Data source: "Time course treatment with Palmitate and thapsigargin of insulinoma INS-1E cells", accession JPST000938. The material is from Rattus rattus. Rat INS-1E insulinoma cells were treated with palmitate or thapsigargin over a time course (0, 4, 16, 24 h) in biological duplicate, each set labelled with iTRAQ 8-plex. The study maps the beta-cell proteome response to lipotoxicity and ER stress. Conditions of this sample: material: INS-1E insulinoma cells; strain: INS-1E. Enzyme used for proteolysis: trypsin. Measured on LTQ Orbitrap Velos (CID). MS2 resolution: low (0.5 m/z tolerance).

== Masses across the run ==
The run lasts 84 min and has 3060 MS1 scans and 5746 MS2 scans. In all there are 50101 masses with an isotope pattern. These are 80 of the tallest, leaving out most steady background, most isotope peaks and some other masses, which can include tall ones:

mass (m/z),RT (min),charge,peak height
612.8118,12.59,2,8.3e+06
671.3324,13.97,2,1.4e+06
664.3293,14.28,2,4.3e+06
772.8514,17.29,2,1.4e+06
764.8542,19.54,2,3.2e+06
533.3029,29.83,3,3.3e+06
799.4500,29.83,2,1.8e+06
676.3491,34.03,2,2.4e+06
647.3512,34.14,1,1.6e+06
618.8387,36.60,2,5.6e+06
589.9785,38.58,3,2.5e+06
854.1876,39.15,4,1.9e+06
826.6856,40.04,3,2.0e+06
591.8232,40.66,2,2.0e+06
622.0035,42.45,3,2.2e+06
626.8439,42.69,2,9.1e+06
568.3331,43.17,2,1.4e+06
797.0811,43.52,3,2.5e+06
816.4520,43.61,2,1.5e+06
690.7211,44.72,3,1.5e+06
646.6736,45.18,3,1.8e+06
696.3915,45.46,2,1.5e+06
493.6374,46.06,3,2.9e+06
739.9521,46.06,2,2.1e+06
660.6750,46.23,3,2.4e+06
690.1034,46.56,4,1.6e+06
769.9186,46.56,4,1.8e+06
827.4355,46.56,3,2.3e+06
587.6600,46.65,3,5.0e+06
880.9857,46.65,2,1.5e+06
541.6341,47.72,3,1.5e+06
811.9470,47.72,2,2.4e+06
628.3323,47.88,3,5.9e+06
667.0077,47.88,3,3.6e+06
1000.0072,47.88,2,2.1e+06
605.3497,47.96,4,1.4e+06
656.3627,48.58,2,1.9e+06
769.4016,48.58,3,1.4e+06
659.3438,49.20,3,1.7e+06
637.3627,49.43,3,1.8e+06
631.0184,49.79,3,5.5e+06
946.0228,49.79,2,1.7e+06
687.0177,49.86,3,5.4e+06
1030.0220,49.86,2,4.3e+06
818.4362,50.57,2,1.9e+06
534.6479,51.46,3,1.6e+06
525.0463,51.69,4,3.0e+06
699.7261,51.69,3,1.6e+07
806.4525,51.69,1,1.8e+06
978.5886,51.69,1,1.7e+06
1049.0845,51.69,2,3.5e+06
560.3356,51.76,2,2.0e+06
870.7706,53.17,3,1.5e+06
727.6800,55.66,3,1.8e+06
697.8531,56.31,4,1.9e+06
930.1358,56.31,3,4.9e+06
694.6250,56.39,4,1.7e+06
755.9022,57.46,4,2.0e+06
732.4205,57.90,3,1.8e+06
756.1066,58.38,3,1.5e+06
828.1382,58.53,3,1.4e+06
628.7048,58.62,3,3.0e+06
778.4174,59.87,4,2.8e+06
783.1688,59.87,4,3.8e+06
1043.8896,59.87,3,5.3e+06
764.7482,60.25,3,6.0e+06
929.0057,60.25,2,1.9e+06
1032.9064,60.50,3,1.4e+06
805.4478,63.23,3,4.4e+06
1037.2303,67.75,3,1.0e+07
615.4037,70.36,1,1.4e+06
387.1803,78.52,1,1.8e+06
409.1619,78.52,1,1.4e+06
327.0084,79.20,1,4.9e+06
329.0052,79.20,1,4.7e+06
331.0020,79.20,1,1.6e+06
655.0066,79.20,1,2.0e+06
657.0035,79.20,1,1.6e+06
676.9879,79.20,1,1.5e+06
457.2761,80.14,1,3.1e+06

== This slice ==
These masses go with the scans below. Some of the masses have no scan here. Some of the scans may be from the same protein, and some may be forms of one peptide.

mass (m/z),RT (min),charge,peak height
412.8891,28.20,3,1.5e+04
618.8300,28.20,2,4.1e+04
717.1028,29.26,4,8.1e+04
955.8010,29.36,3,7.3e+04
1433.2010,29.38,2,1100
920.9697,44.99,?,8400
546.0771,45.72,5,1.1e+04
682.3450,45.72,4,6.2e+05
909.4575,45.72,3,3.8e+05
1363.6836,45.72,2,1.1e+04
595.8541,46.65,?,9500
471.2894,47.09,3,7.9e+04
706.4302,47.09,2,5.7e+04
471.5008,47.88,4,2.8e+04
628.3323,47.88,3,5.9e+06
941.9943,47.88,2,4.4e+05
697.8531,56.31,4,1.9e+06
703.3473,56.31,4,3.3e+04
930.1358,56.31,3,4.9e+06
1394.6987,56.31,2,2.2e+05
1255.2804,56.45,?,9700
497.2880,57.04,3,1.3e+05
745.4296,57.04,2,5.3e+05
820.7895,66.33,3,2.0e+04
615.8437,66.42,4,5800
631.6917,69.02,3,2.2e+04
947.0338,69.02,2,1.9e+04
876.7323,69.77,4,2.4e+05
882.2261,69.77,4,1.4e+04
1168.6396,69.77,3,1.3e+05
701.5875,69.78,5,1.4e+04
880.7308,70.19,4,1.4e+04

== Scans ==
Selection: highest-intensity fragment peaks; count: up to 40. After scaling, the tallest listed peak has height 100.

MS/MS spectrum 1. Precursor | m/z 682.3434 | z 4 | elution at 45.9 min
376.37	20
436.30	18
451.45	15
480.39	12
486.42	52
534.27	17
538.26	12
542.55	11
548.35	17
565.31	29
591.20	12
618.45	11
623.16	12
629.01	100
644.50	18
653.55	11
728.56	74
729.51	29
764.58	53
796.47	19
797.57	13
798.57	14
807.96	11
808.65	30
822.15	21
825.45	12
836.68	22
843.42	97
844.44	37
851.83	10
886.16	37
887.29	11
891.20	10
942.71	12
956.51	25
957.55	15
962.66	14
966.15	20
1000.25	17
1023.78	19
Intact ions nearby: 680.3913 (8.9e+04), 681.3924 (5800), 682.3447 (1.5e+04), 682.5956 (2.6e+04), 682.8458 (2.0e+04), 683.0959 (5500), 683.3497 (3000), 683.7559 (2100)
Suggested sequence: (+304.21)-ATGFDGGNK(+304.21)ADQLDYENFR
Chance of being right: 99%
From: THO complex subunit 2 (Thoc2, A0A0G2K8V3, Rattus norvegicus)
Interpreted peaks: {"843.42": "y6+", "728.56": "y5+", "764.58": "b10++", "844.44": "y6+ M+1", "886.16": "b12++", "729.51": "y5+ M+1", "565.31": "y4+", "956.51": "y7+", "822.15": "b11++", "376.37": "b1+", "966.15": "y14++", "1023.78": "y15++", "796.47": "b5+", "436.30": "y3+", "534.27": "b3+", "1000.25": "b14++", "548.35": "y4-NH3+", "957.55": "y7+ M+1", "825.45": "y6-H2O+ or a6+", "942.71": "b13++"}

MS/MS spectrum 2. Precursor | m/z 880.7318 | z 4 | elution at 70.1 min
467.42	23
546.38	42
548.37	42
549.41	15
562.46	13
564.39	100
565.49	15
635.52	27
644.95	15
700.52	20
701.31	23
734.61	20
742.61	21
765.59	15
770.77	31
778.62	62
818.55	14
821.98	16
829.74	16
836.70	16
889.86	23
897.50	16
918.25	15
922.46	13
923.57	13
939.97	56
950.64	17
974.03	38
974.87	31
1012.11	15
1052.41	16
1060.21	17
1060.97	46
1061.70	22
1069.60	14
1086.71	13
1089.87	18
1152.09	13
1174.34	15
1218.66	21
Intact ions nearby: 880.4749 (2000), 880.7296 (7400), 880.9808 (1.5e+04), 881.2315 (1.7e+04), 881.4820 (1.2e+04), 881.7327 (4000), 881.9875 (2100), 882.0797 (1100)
Suggested sequence: (+304.21)-LGAPVSSGLSDLFDLTSGVGTLSGSYVAP(+15.99)K(+304.21)
Chance of being right: 40%
Could also be: none of these - 60%
From: AP-1 complex subunit beta-1 (Ap1b1, P52303, Rattus norvegicus), if the peptide is right
Interpreted peaks: {"564.39": "y2+", "778.62": "y13++", "939.97": "b16++", "1060.97": "b19++", "546.38": "b3+", "635.52": "y3+", "742.61": "b5+", "734.61": "y4+", "700.52": "y11++", "1089.87": "b20++", "1060.21": "y18++", "897.50": "y5+", "1052.41": "b19-H2O++", "829.74": "b6+", "1174.34": "y20++", "565.49": "y2+ M+1", "1086.71": "b9+"}

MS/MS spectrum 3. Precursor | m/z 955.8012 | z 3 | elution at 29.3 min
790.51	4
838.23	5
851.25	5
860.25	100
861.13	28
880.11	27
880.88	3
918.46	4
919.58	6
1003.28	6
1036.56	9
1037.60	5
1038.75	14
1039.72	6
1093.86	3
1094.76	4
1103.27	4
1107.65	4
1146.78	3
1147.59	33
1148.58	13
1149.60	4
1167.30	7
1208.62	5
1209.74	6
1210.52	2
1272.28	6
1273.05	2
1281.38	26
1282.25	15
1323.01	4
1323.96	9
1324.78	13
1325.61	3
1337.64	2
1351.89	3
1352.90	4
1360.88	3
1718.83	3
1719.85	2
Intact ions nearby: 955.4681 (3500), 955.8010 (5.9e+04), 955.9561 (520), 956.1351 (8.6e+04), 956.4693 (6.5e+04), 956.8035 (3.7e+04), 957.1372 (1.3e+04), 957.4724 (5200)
Suggested sequence: (+42.01)-ADK(+304.21)EAGGGDAGPRETAPTSAYSSPAR
Chance of being right: 90%
From: Heat shock protein family A (Hsp70) member 12A (Hspa12a, A0ABK0L380, Rattus norvegicus)
Interpreted peaks: {"860.25": "y17++", "1147.59": "b9+", "880.11": "b15++ or y24+++", "1038.75": "y22++", "1148.58": "b9+ M+1", "1036.56": "y10+", "1003.28": "y21++", "1209.74": "b22-H2O++", "1037.60": "y10+ M+1", "1208.62": "y12+", "790.51": "b4+", "1103.27": "y23++", "1107.65": "y11+", "918.46": "b6+", "1718.83": "y17+", "1337.64": "y13+", "1719.85": "y17+ M+1"}

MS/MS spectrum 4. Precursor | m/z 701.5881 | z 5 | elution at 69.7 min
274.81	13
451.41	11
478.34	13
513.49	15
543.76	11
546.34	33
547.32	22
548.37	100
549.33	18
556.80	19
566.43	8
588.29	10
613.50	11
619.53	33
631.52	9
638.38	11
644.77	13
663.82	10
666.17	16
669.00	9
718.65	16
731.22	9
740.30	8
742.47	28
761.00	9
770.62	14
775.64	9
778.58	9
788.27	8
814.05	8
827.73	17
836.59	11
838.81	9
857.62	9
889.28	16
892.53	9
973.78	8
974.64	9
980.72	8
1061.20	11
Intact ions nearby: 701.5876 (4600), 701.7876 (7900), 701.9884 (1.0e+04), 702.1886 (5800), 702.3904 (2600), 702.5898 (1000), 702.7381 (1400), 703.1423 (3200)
Suggested sequence: (+304.21)-LGAPVSSGLSDLFDLTSGVGTLSGSYVAPK(+304.21)
Chance of being right: 90%
From: AP-1 complex subunit beta-1 (Ap1b1, P52303, Rattus norvegicus)
Interpreted peaks: {"548.37": "y2+", "619.53": "y3+", "546.34": "b3+", "742.47": "b5+", "549.33": "y2+ M+1", "889.28": "b15++", "718.65": "y4+", "513.49": "y7++", "770.62": "y13++", "274.81": "y2++", "451.41": "y1+", "1061.20": "b19++", "613.50": "y9++", "814.05": "y14++", "973.78": "b8+"}

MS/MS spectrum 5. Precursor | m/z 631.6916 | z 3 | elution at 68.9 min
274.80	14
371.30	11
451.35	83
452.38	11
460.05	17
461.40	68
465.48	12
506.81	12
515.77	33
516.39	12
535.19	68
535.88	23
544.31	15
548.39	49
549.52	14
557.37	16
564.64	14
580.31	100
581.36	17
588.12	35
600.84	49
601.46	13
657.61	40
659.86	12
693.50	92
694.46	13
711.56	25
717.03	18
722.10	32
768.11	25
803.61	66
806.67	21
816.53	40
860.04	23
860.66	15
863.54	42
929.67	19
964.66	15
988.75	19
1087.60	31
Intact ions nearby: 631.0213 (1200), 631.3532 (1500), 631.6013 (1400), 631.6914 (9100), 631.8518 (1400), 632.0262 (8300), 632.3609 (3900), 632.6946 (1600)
Suggested sequence: (+304.21)-GVPEELTGLLEYLR
Chance of being right: 99%
From: Transient receptor potential cation channel subfamily V member 2 (Trpv2, Q9WUD2, Rattus norvegicus)
Interpreted peaks: {"580.31": "y4+", "693.50": "y5+", "451.35": "y3+", "461.40": "b2+", "803.61": "b12++", "600.84": "b9++", "863.54": "y7+", "657.61": "b10++", "816.53": "b5+", "515.77": "b7++", "722.10": "b11++", "1087.60": "b8+", "860.04": "b13++", "806.67": "y6+", "929.67": "b6+", "717.03": "y12++", "581.36": "y4+ M+1", "964.66": "y8+", "544.31": "b8++", "694.46": "y5+ M+1", "465.48": "b6++", "506.81": "b7-H2O++", "452.38": "y3+ M+1"}

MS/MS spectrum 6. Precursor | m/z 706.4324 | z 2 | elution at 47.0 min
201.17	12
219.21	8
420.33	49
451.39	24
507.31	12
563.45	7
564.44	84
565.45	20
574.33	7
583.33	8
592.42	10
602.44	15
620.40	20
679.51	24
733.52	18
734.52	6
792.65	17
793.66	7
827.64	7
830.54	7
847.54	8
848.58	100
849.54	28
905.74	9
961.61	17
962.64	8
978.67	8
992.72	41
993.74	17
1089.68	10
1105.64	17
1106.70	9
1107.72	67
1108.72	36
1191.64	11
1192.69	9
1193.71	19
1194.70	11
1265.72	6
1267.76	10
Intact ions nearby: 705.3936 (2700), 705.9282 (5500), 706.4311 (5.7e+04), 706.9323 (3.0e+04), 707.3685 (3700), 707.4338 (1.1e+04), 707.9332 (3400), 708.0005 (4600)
Suggested sequence: (+304.21)-DSLIDLK(+304.21)
Chance of being right: 80%
Could also be: (+304.21)-DSILDIK(+304.21) - 10%; (+304.21)-DSLLDIK(+304.21) - 10%
I/L variants: identical fragment masses.
From: THO complex subunit 2 (Thoc2, A0A0G2K8V3, Rattus norvegicus)
Interpreted peaks under the best match: {"848.58": "b5+", "564.44": "y2+", "420.33": "b1+", "992.72": "y6+", "849.54": "b5+ M+1", "679.51": "y3+", "451.39": "y1+", "620.40": "b3+", "565.45": "y2+ M+1", "733.52": "b4+", "792.65": "y4+", "961.61": "b6+", "993.74": "y6+ M+1", "602.44": "b3-H2O+", "507.31": "b2+", "592.42": "a3+", "905.74": "y5+", "962.64": "b6+ M+1", "793.66": "y4+ M+1", "830.54": "b5-H2O+", "734.52": "b4+ M+1"}

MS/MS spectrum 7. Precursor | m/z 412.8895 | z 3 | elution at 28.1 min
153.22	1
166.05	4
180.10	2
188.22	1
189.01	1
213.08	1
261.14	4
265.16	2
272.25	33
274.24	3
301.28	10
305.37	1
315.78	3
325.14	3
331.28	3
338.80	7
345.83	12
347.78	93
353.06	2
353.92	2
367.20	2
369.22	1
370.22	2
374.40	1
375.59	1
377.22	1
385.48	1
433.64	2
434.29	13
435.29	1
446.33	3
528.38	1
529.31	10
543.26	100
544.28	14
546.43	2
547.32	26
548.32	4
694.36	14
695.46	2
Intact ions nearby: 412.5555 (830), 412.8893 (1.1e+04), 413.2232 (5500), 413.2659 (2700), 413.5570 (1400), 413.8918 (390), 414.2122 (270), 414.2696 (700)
Suggested sequence: (+304.21)-ELM(+15.99)PDVGR
Chance of being right: 99%
From: Probable E3 ubiquitin-protein ligase HERC4 (Herc4, Q5PQN1, Rattus norvegicus)
Interpreted peaks: {"543.26": "y5+", "347.78": "b3++", "272.25": "y5++", "547.32": "b2+", "694.36": "b3+", "544.28": "y5+ M+1", "434.29": "b1+", "345.83": "y6++", "529.31": "b2-H2O+", "548.32": "b2+ M+1", "166.05": "y3++", "331.28": "y3+", "446.33": "y4+", "695.46": "b3+ M+1", "435.29": "b1+ M+1"}

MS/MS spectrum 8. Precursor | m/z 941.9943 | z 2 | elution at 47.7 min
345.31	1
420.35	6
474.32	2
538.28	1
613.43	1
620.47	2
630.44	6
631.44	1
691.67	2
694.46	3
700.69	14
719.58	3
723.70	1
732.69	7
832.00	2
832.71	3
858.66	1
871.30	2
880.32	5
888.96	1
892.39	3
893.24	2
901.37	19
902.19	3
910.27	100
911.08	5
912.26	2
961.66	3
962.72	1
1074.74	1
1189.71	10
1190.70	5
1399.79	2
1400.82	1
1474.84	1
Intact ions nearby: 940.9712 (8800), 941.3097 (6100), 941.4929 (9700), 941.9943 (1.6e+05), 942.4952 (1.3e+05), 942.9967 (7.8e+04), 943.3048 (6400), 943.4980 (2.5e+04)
Suggested sequence: (+304.21)-DSIVLELDREM(+15.99)SR
Chance of being right: 90%
From: Coatomer subunit epsilon (Cope, A6KA59, Rattus norvegicus)
Interpreted peaks: {"1189.71": "b8+", "732.69": "y12++", "420.35": "b1+", "1190.70": "b8+ M+1", "694.46": "y5+", "832.71": "b5+", "719.58": "b4+", "961.66": "b6+", "691.67": "a4+", "620.47": "b3+", "538.28": "y4+", "1074.74": "b7+", "962.72": "b6+ M+1"}

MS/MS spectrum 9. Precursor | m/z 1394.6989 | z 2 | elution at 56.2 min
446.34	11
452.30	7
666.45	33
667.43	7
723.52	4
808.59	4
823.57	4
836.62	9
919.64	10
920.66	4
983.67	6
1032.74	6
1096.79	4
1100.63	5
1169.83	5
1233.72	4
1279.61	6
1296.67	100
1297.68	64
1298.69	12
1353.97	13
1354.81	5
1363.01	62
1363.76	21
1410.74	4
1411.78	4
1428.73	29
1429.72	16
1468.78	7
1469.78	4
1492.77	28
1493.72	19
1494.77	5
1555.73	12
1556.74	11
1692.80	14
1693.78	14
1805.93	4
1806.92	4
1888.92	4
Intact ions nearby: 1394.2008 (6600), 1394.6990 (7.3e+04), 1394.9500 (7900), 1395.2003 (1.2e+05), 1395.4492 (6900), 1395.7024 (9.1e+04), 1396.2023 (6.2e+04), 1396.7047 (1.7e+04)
Suggested sequence: (+304.21)-FVDGLM(+15.99)IHSGDPVNYYVDTAVR
Chance of being right: 99%
From: Small ribosomal subunit protein uS3 (Rps3, P62909, Rattus norvegicus)
Interpreted peaks: {"1296.67": "y11+", "1297.68": "y11+ M+1", "666.45": "b3+", "1492.77": "b11+", "1493.72": "b11+ M+1", "1692.80": "y15+", "1693.78": "y15+ M+1", "1555.73": "y14+", "446.34": "y4+", "1556.74": "y14+ M+1", "836.62": "b5+", "667.43": "b3+ M+1", "1468.78": "y13+", "452.30": "b1+", "1279.61": "y11-NH3+", "983.67": "b6+", "1100.63": "y9+", "1096.79": "b7+", "1469.78": "y13+ M+1", "1806.92": "y16+ M+1", "723.52": "b4+", "823.57": "y7+", "1233.72": "b8+", "1805.93": "y16+", "1411.78": "y12+", "808.59": "a5+"}

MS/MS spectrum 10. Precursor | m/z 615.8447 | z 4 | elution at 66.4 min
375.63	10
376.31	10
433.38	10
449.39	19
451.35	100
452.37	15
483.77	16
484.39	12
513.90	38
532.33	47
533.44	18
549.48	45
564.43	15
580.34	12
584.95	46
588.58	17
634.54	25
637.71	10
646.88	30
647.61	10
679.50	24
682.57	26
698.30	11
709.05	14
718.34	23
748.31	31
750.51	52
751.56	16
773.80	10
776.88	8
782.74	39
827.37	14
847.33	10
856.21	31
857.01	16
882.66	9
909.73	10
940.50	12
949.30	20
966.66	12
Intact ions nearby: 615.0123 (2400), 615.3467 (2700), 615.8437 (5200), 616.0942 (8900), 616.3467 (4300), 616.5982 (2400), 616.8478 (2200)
Suggested sequence: (+304.21)-AGVAFFEAAVQVGTEDLK(+304.21)
Chance of being right: 99%
From: G-protein-signaling modulator 1 (Gpsm1, Q9R080, Rattus norvegicus)
Interpreted peaks: {"451.35": "y1+", "750.51": "b5+", "532.33": "b3+", "584.95": "b9++", "549.48": "b8++", "782.74": "y12++", "513.90": "b7++", "856.21": "y13++", "748.31": "b12++", "646.88": "y9++", "682.57": "y10++", "634.54": "b10++", "679.50": "y3+", "949.30": "b16++", "533.44": "b3+ M+1", "483.77": "y6++", "751.56": "b5+ M+1", "452.37": "y1+ M+1", "564.43": "y2+", "709.05": "y11-H2O++", "966.66": "y6+", "433.38": "b2+ or y1-H2O+", "376.31": "b1+", "882.66": "b15-H2O++"}

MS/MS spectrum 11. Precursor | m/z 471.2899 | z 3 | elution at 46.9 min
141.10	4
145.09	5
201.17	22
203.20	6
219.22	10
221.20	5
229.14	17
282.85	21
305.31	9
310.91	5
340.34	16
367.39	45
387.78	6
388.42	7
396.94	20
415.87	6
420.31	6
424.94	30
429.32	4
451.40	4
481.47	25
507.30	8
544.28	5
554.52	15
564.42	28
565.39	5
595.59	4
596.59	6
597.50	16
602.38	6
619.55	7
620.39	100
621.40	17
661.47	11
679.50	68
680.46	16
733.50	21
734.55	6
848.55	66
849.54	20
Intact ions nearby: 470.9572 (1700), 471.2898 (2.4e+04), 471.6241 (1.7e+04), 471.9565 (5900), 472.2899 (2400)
Suggested sequence: (+304.21)-DSLIDLK(+304.21)
Chance of being right: 80%
Could also be: (+304.21)-DSILDIK(+304.21) - 10%; (+304.21)-DSLLDIK(+304.21) - 10%
I/L variants: identical fragment masses.
From: THO complex subunit 2 (Thoc2, A0A0G2K8V3, Rattus norvegicus)
Interpreted peaks under the best match: {"620.39": "b3+", "679.50": "y3+", "848.55": "b5+", "367.39": "b4++", "424.94": "b5++", "564.42": "y2+", "481.47": "b6++", "733.50": "b4+", "282.85": "y2++", "849.54": "b5+ M+1", "396.94": "y4++", "621.40": "b3+ M+1", "680.46": "y3+ M+1", "340.34": "y3++", "661.47": "y3-H2O+", "507.30": "b2+", "602.38": "b3-H2O+", "734.55": "b4+ M+1", "387.78": "y4-H2O++", "420.31": "b1+", "415.87": "b5-H2O++", "565.39": "y2+ M+1", "451.40": "y1+"}

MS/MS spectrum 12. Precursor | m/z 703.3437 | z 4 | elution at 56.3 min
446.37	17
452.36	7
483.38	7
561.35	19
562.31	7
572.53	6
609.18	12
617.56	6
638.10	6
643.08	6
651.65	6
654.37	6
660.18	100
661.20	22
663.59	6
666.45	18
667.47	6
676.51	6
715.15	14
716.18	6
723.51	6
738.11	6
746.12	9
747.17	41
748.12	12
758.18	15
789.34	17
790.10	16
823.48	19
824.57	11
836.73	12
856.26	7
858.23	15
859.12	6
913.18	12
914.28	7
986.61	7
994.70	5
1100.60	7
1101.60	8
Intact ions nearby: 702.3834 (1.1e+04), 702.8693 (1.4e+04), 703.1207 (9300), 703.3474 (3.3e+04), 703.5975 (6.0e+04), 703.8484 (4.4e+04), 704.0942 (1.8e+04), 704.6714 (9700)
Relative to scan 9, the neutral mass is about 21.96 Da heavier. The peaks in common include that scan's b1+, b3+, b4+, y4+, y7+ and y9+.
Suggested sequence: (+304.21)-FVDGLM(+15.99)IHSGDPVNYYVDTAVR with a sodium ion in place of a proton (+21.982 Da); the site is not settled
Chance of being right: 85%
Could also be: none of these - 15%
From: Small ribosomal subunit protein uS3 (Rps3, P62909, Rattus norvegicus)
Interpreted peaks: {"823.48": "y7+", "561.35": "y5+", "666.45": "b3+", "446.37": "y4+", "789.34": "y14++", "858.23": "y15++", "758.18": "b11++", "913.18": "b14++", "824.57": "y7+ M+1", "746.12": "y13++", "1100.60": "y9+", "452.36": "b1+", "986.61": "y8+", "562.31": "y5+ M+1", "667.47": "b3+ M+1", "723.51": "b4+", "617.56": "b8++", "994.70": "b15++"}

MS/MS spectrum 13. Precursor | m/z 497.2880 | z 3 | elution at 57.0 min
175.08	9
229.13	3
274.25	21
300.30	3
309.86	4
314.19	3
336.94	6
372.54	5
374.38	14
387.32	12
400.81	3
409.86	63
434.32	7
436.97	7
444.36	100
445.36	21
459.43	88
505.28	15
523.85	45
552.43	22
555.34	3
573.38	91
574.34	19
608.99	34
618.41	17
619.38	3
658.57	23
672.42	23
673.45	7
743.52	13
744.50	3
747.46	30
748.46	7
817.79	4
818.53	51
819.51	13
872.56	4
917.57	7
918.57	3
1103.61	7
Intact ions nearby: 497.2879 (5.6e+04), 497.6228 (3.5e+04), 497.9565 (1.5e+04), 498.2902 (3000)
Suggested sequence: (+304.21)-EALEAVEGLVR
Chance of being right: 99%
From: Cytoskeleton-associated protein 5 (Ckap5, A0A8I6ALB1, Rattus norvegicus)
Interpreted peaks: {"444.36": "y4+", "573.38": "y5+", "459.43": "b6++", "409.86": "b5++", "818.53": "b5+", "523.85": "b7++", "608.99": "b9++", "747.46": "b4+", "672.42": "y6+", "658.57": "b10++", "552.43": "b8++", "274.25": "y2+", "445.36": "y4+ M+1", "574.34": "y5+ M+1", "618.41": "b3+", "505.28": "b2+", "374.38": "b4++", "743.52": "y7+", "819.51": "b5+ M+1", "387.32": "y3+", "175.08": "y1+", "748.46": "b4+ M+1", "917.57": "b6+", "434.32": "b1+", "673.45": "y6+ M+1", "436.97": "y8++", "1103.61": "b8+", "336.94": "y6++", "372.54": "y7++", "872.56": "y8+", "619.38": "b3+ M+1", "744.50": "y7+ M+1", "400.81": "b5-H2O++", "555.34": "y5-H2O+", "918.57": "b6+ M+1"}

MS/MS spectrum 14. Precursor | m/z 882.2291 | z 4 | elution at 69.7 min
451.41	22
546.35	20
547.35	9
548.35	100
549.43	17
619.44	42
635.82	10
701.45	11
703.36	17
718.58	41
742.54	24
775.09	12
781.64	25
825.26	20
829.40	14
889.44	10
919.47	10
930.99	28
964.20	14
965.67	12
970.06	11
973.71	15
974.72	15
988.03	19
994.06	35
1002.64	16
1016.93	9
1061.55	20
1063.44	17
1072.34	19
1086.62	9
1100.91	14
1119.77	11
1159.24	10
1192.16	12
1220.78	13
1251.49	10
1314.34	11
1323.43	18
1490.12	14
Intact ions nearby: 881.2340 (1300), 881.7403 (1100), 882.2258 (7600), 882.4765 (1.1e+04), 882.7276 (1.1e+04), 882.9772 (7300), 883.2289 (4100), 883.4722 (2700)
Suggested sequence: none found

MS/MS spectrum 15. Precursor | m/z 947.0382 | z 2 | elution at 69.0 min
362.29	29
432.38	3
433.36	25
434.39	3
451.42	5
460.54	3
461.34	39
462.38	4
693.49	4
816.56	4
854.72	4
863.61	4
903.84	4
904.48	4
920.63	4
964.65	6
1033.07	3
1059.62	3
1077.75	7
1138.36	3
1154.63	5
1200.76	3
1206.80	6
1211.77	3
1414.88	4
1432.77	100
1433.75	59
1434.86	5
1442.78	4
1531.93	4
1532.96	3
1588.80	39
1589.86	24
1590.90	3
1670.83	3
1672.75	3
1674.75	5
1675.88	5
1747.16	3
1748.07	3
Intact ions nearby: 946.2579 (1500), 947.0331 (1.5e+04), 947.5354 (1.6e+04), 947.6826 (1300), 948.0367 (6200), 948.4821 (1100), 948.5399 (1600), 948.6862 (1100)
The same neutral mass as scan 5, in a different charge state and at about the same time. Shared peaks include scan 5's b2+, b5+, y3+, y5+, y7+ and y8+.
Suggested sequence: (+304.21)-GVPEELTGLLEYLR
Chance of being right: 99%
From: Transient receptor potential cation channel subfamily V member 2 (Trpv2, Q9WUD2, Rattus norvegicus)
Interpreted peaks: {"1432.77": "y12+", "1433.75": "y12+ M+1", "461.34": "b2+", "362.29": "b1+", "433.36": "a2+ or y3-H2O+", "1077.75": "y9+", "1206.80": "y10+", "964.65": "y8+", "451.42": "y3+", "863.61": "y7+", "462.38": "b2+ M+1", "693.49": "y5+", "1442.78": "b11+", "816.56": "b5+", "1531.93": "y13+", "1532.96": "y13+ M+1", "1200.76": "b9+", "432.38": "y7++"}

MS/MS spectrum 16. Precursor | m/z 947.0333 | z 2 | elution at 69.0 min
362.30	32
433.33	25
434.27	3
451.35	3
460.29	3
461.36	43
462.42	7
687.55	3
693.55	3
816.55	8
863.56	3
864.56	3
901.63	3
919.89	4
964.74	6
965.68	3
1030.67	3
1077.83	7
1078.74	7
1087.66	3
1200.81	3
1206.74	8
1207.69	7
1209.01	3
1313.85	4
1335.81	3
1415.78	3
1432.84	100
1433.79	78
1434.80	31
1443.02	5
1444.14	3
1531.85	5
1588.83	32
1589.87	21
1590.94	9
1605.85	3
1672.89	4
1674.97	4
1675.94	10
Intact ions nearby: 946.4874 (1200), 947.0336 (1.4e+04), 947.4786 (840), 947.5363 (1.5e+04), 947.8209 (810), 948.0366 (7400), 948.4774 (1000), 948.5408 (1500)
The same neutral mass as scan 5, in a different charge state and at about the same time. Recurring here: scan 5's b2+, b5+, b8+, y3+, y5+, y7+ and y8+.
Suggested sequence: (+304.21)-GVPEELTGLLEYLR
Chance of being right: 99%
From: Transient receptor potential cation channel subfamily V member 2 (Trpv2, Q9WUD2, Rattus norvegicus)
Interpreted peaks: {"1432.84": "y12+", "1433.79": "y12+ M+1", "461.36": "b2+", "362.30": "b1+", "433.33": "y3-H2O+ or a2+", "816.55": "b5+", "1206.74": "y10+", "1077.83": "y9+", "1207.69": "y10+ M+1", "462.42": "b2+ M+1", "964.74": "y8+", "1443.02": "b11+", "1531.85": "y13+", "1313.85": "b10+", "451.35": "y3+", "1200.81": "b9+", "1030.67": "b7+", "965.68": "y8+ M+1", "863.56": "y7+", "687.55": "b4+", "1444.14": "b11+ M+1", "1415.78": "y12-NH3+", "901.63": "a6+", "1335.81": "y11+", "1087.66": "b8+", "693.55": "y5+", "1605.85": "b12+"}

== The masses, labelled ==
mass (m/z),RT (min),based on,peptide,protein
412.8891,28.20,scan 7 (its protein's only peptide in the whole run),(+304.21)-ELM(+15.99)PDVGR,Herc4 (rests on one peptide)
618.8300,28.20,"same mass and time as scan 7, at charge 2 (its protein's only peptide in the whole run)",(+304.21)-ELM(+15.99)PDVGR,Herc4 (rests on one peptide)
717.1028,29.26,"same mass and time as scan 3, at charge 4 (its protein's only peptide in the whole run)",(+42.01)-ADK(+304.21)EAGGGDAGPRETAPTSAYSSPAR,Hspa12a (rests on one peptide)
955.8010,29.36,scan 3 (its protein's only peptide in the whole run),(+42.01)-ADK(+304.21)EAGGGDAGPRETAPTSAYSSPAR,Hspa12a (rests on one peptide)
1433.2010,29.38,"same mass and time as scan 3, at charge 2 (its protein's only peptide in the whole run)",(+42.01)-ADK(+304.21)EAGGGDAGPRETAPTSAYSSPAR,Hspa12a (rests on one peptide)
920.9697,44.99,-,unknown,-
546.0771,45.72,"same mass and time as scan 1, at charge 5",(+304.21)-ATGFDGGNK(+304.21)ADQLDYENFR,Thoc2
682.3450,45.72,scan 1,(+304.21)-ATGFDGGNK(+304.21)ADQLDYENFR,Thoc2
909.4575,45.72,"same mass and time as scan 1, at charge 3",(+304.21)-ATGFDGGNK(+304.21)ADQLDYENFR,Thoc2
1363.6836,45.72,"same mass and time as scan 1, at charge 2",(+304.21)-ATGFDGGNK(+304.21)ADQLDYENFR,Thoc2
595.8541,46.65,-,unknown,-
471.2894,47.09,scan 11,(+304.21)-DSLIDLK(+304.21) (I or L uncertain),Thoc2
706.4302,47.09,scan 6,(+304.21)-DSLIDLK(+304.21) (I or L uncertain),Thoc2
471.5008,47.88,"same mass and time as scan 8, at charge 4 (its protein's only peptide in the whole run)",(+304.21)-DSIVLELDREM(+15.99)SR,Cope (rests on one peptide)
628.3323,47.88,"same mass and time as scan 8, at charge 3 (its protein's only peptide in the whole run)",(+304.21)-DSIVLELDREM(+15.99)SR,Cope (rests on one peptide)
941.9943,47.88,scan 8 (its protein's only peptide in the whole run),(+304.21)-DSIVLELDREM(+15.99)SR,Cope (rests on one peptide)
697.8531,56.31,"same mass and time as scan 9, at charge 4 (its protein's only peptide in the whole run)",(+304.21)-FVDGLM(+15.99)IHSGDPVNYYVDTAVR,Rps3 (rests on one peptide)
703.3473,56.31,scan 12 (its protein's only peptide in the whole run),(+304.21)-FVDGLM(+15.99)IHSGDPVNYYVDTAVR with a sodium ion in place of a proton (+21.982 Da); the site is not settled,Rps3 (rests on one peptide)
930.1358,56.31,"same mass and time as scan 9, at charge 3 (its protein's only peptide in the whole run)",(+304.21)-FVDGLM(+15.99)IHSGDPVNYYVDTAVR,Rps3 (rests on one peptide)
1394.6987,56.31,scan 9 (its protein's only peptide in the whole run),(+304.21)-FVDGLM(+15.99)IHSGDPVNYYVDTAVR,Rps3 (rests on one peptide)
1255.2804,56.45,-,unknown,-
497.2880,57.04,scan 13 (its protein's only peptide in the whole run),(+304.21)-EALEAVEGLVR,Ckap5 (rests on one peptide)
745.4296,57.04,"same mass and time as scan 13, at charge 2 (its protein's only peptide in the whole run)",(+304.21)-EALEAVEGLVR,Ckap5 (rests on one peptide)
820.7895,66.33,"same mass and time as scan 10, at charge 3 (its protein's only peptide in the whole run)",(+304.21)-AGVAFFEAAVQVGTEDLK(+304.21),Gpsm1 (rests on one peptide)
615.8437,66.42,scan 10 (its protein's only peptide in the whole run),(+304.21)-AGVAFFEAAVQVGTEDLK(+304.21),Gpsm1 (rests on one peptide)
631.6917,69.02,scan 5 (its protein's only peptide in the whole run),(+304.21)-GVPEELTGLLEYLR,Trpv2 (rests on one peptide)
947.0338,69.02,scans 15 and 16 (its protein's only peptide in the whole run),(+304.21)-GVPEELTGLLEYLR,Trpv2 (rests on one peptide)
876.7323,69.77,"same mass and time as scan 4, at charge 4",(+304.21)-LGAPVSSGLSDLFDLTSGVGTLSGSYVAPK(+304.21),Ap1b1
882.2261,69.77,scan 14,unknown,-
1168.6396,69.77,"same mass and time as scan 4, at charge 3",(+304.21)-LGAPVSSGLSDLFDLTSGVGTLSGSYVAPK(+304.21),Ap1b1
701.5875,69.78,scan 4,(+304.21)-LGAPVSSGLSDLFDLTSGVGTLSGSYVAPK(+304.21),Ap1b1
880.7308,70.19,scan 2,(+304.21)-LGAPVSSGLSDLFDLTSGVGTLSGSYVAP(+15.99)K(+304.21) (only a guess),"Ap1b1, if the peptide is right"

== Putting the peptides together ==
- Scans 1, 6 and 11: 2 peptides of THO complex subunit 2 (Thoc2, A0A0G2K8V3, Rattus norvegicus). These scans cover residues 1076-1094 and 1453-1459 of its 1621 residues.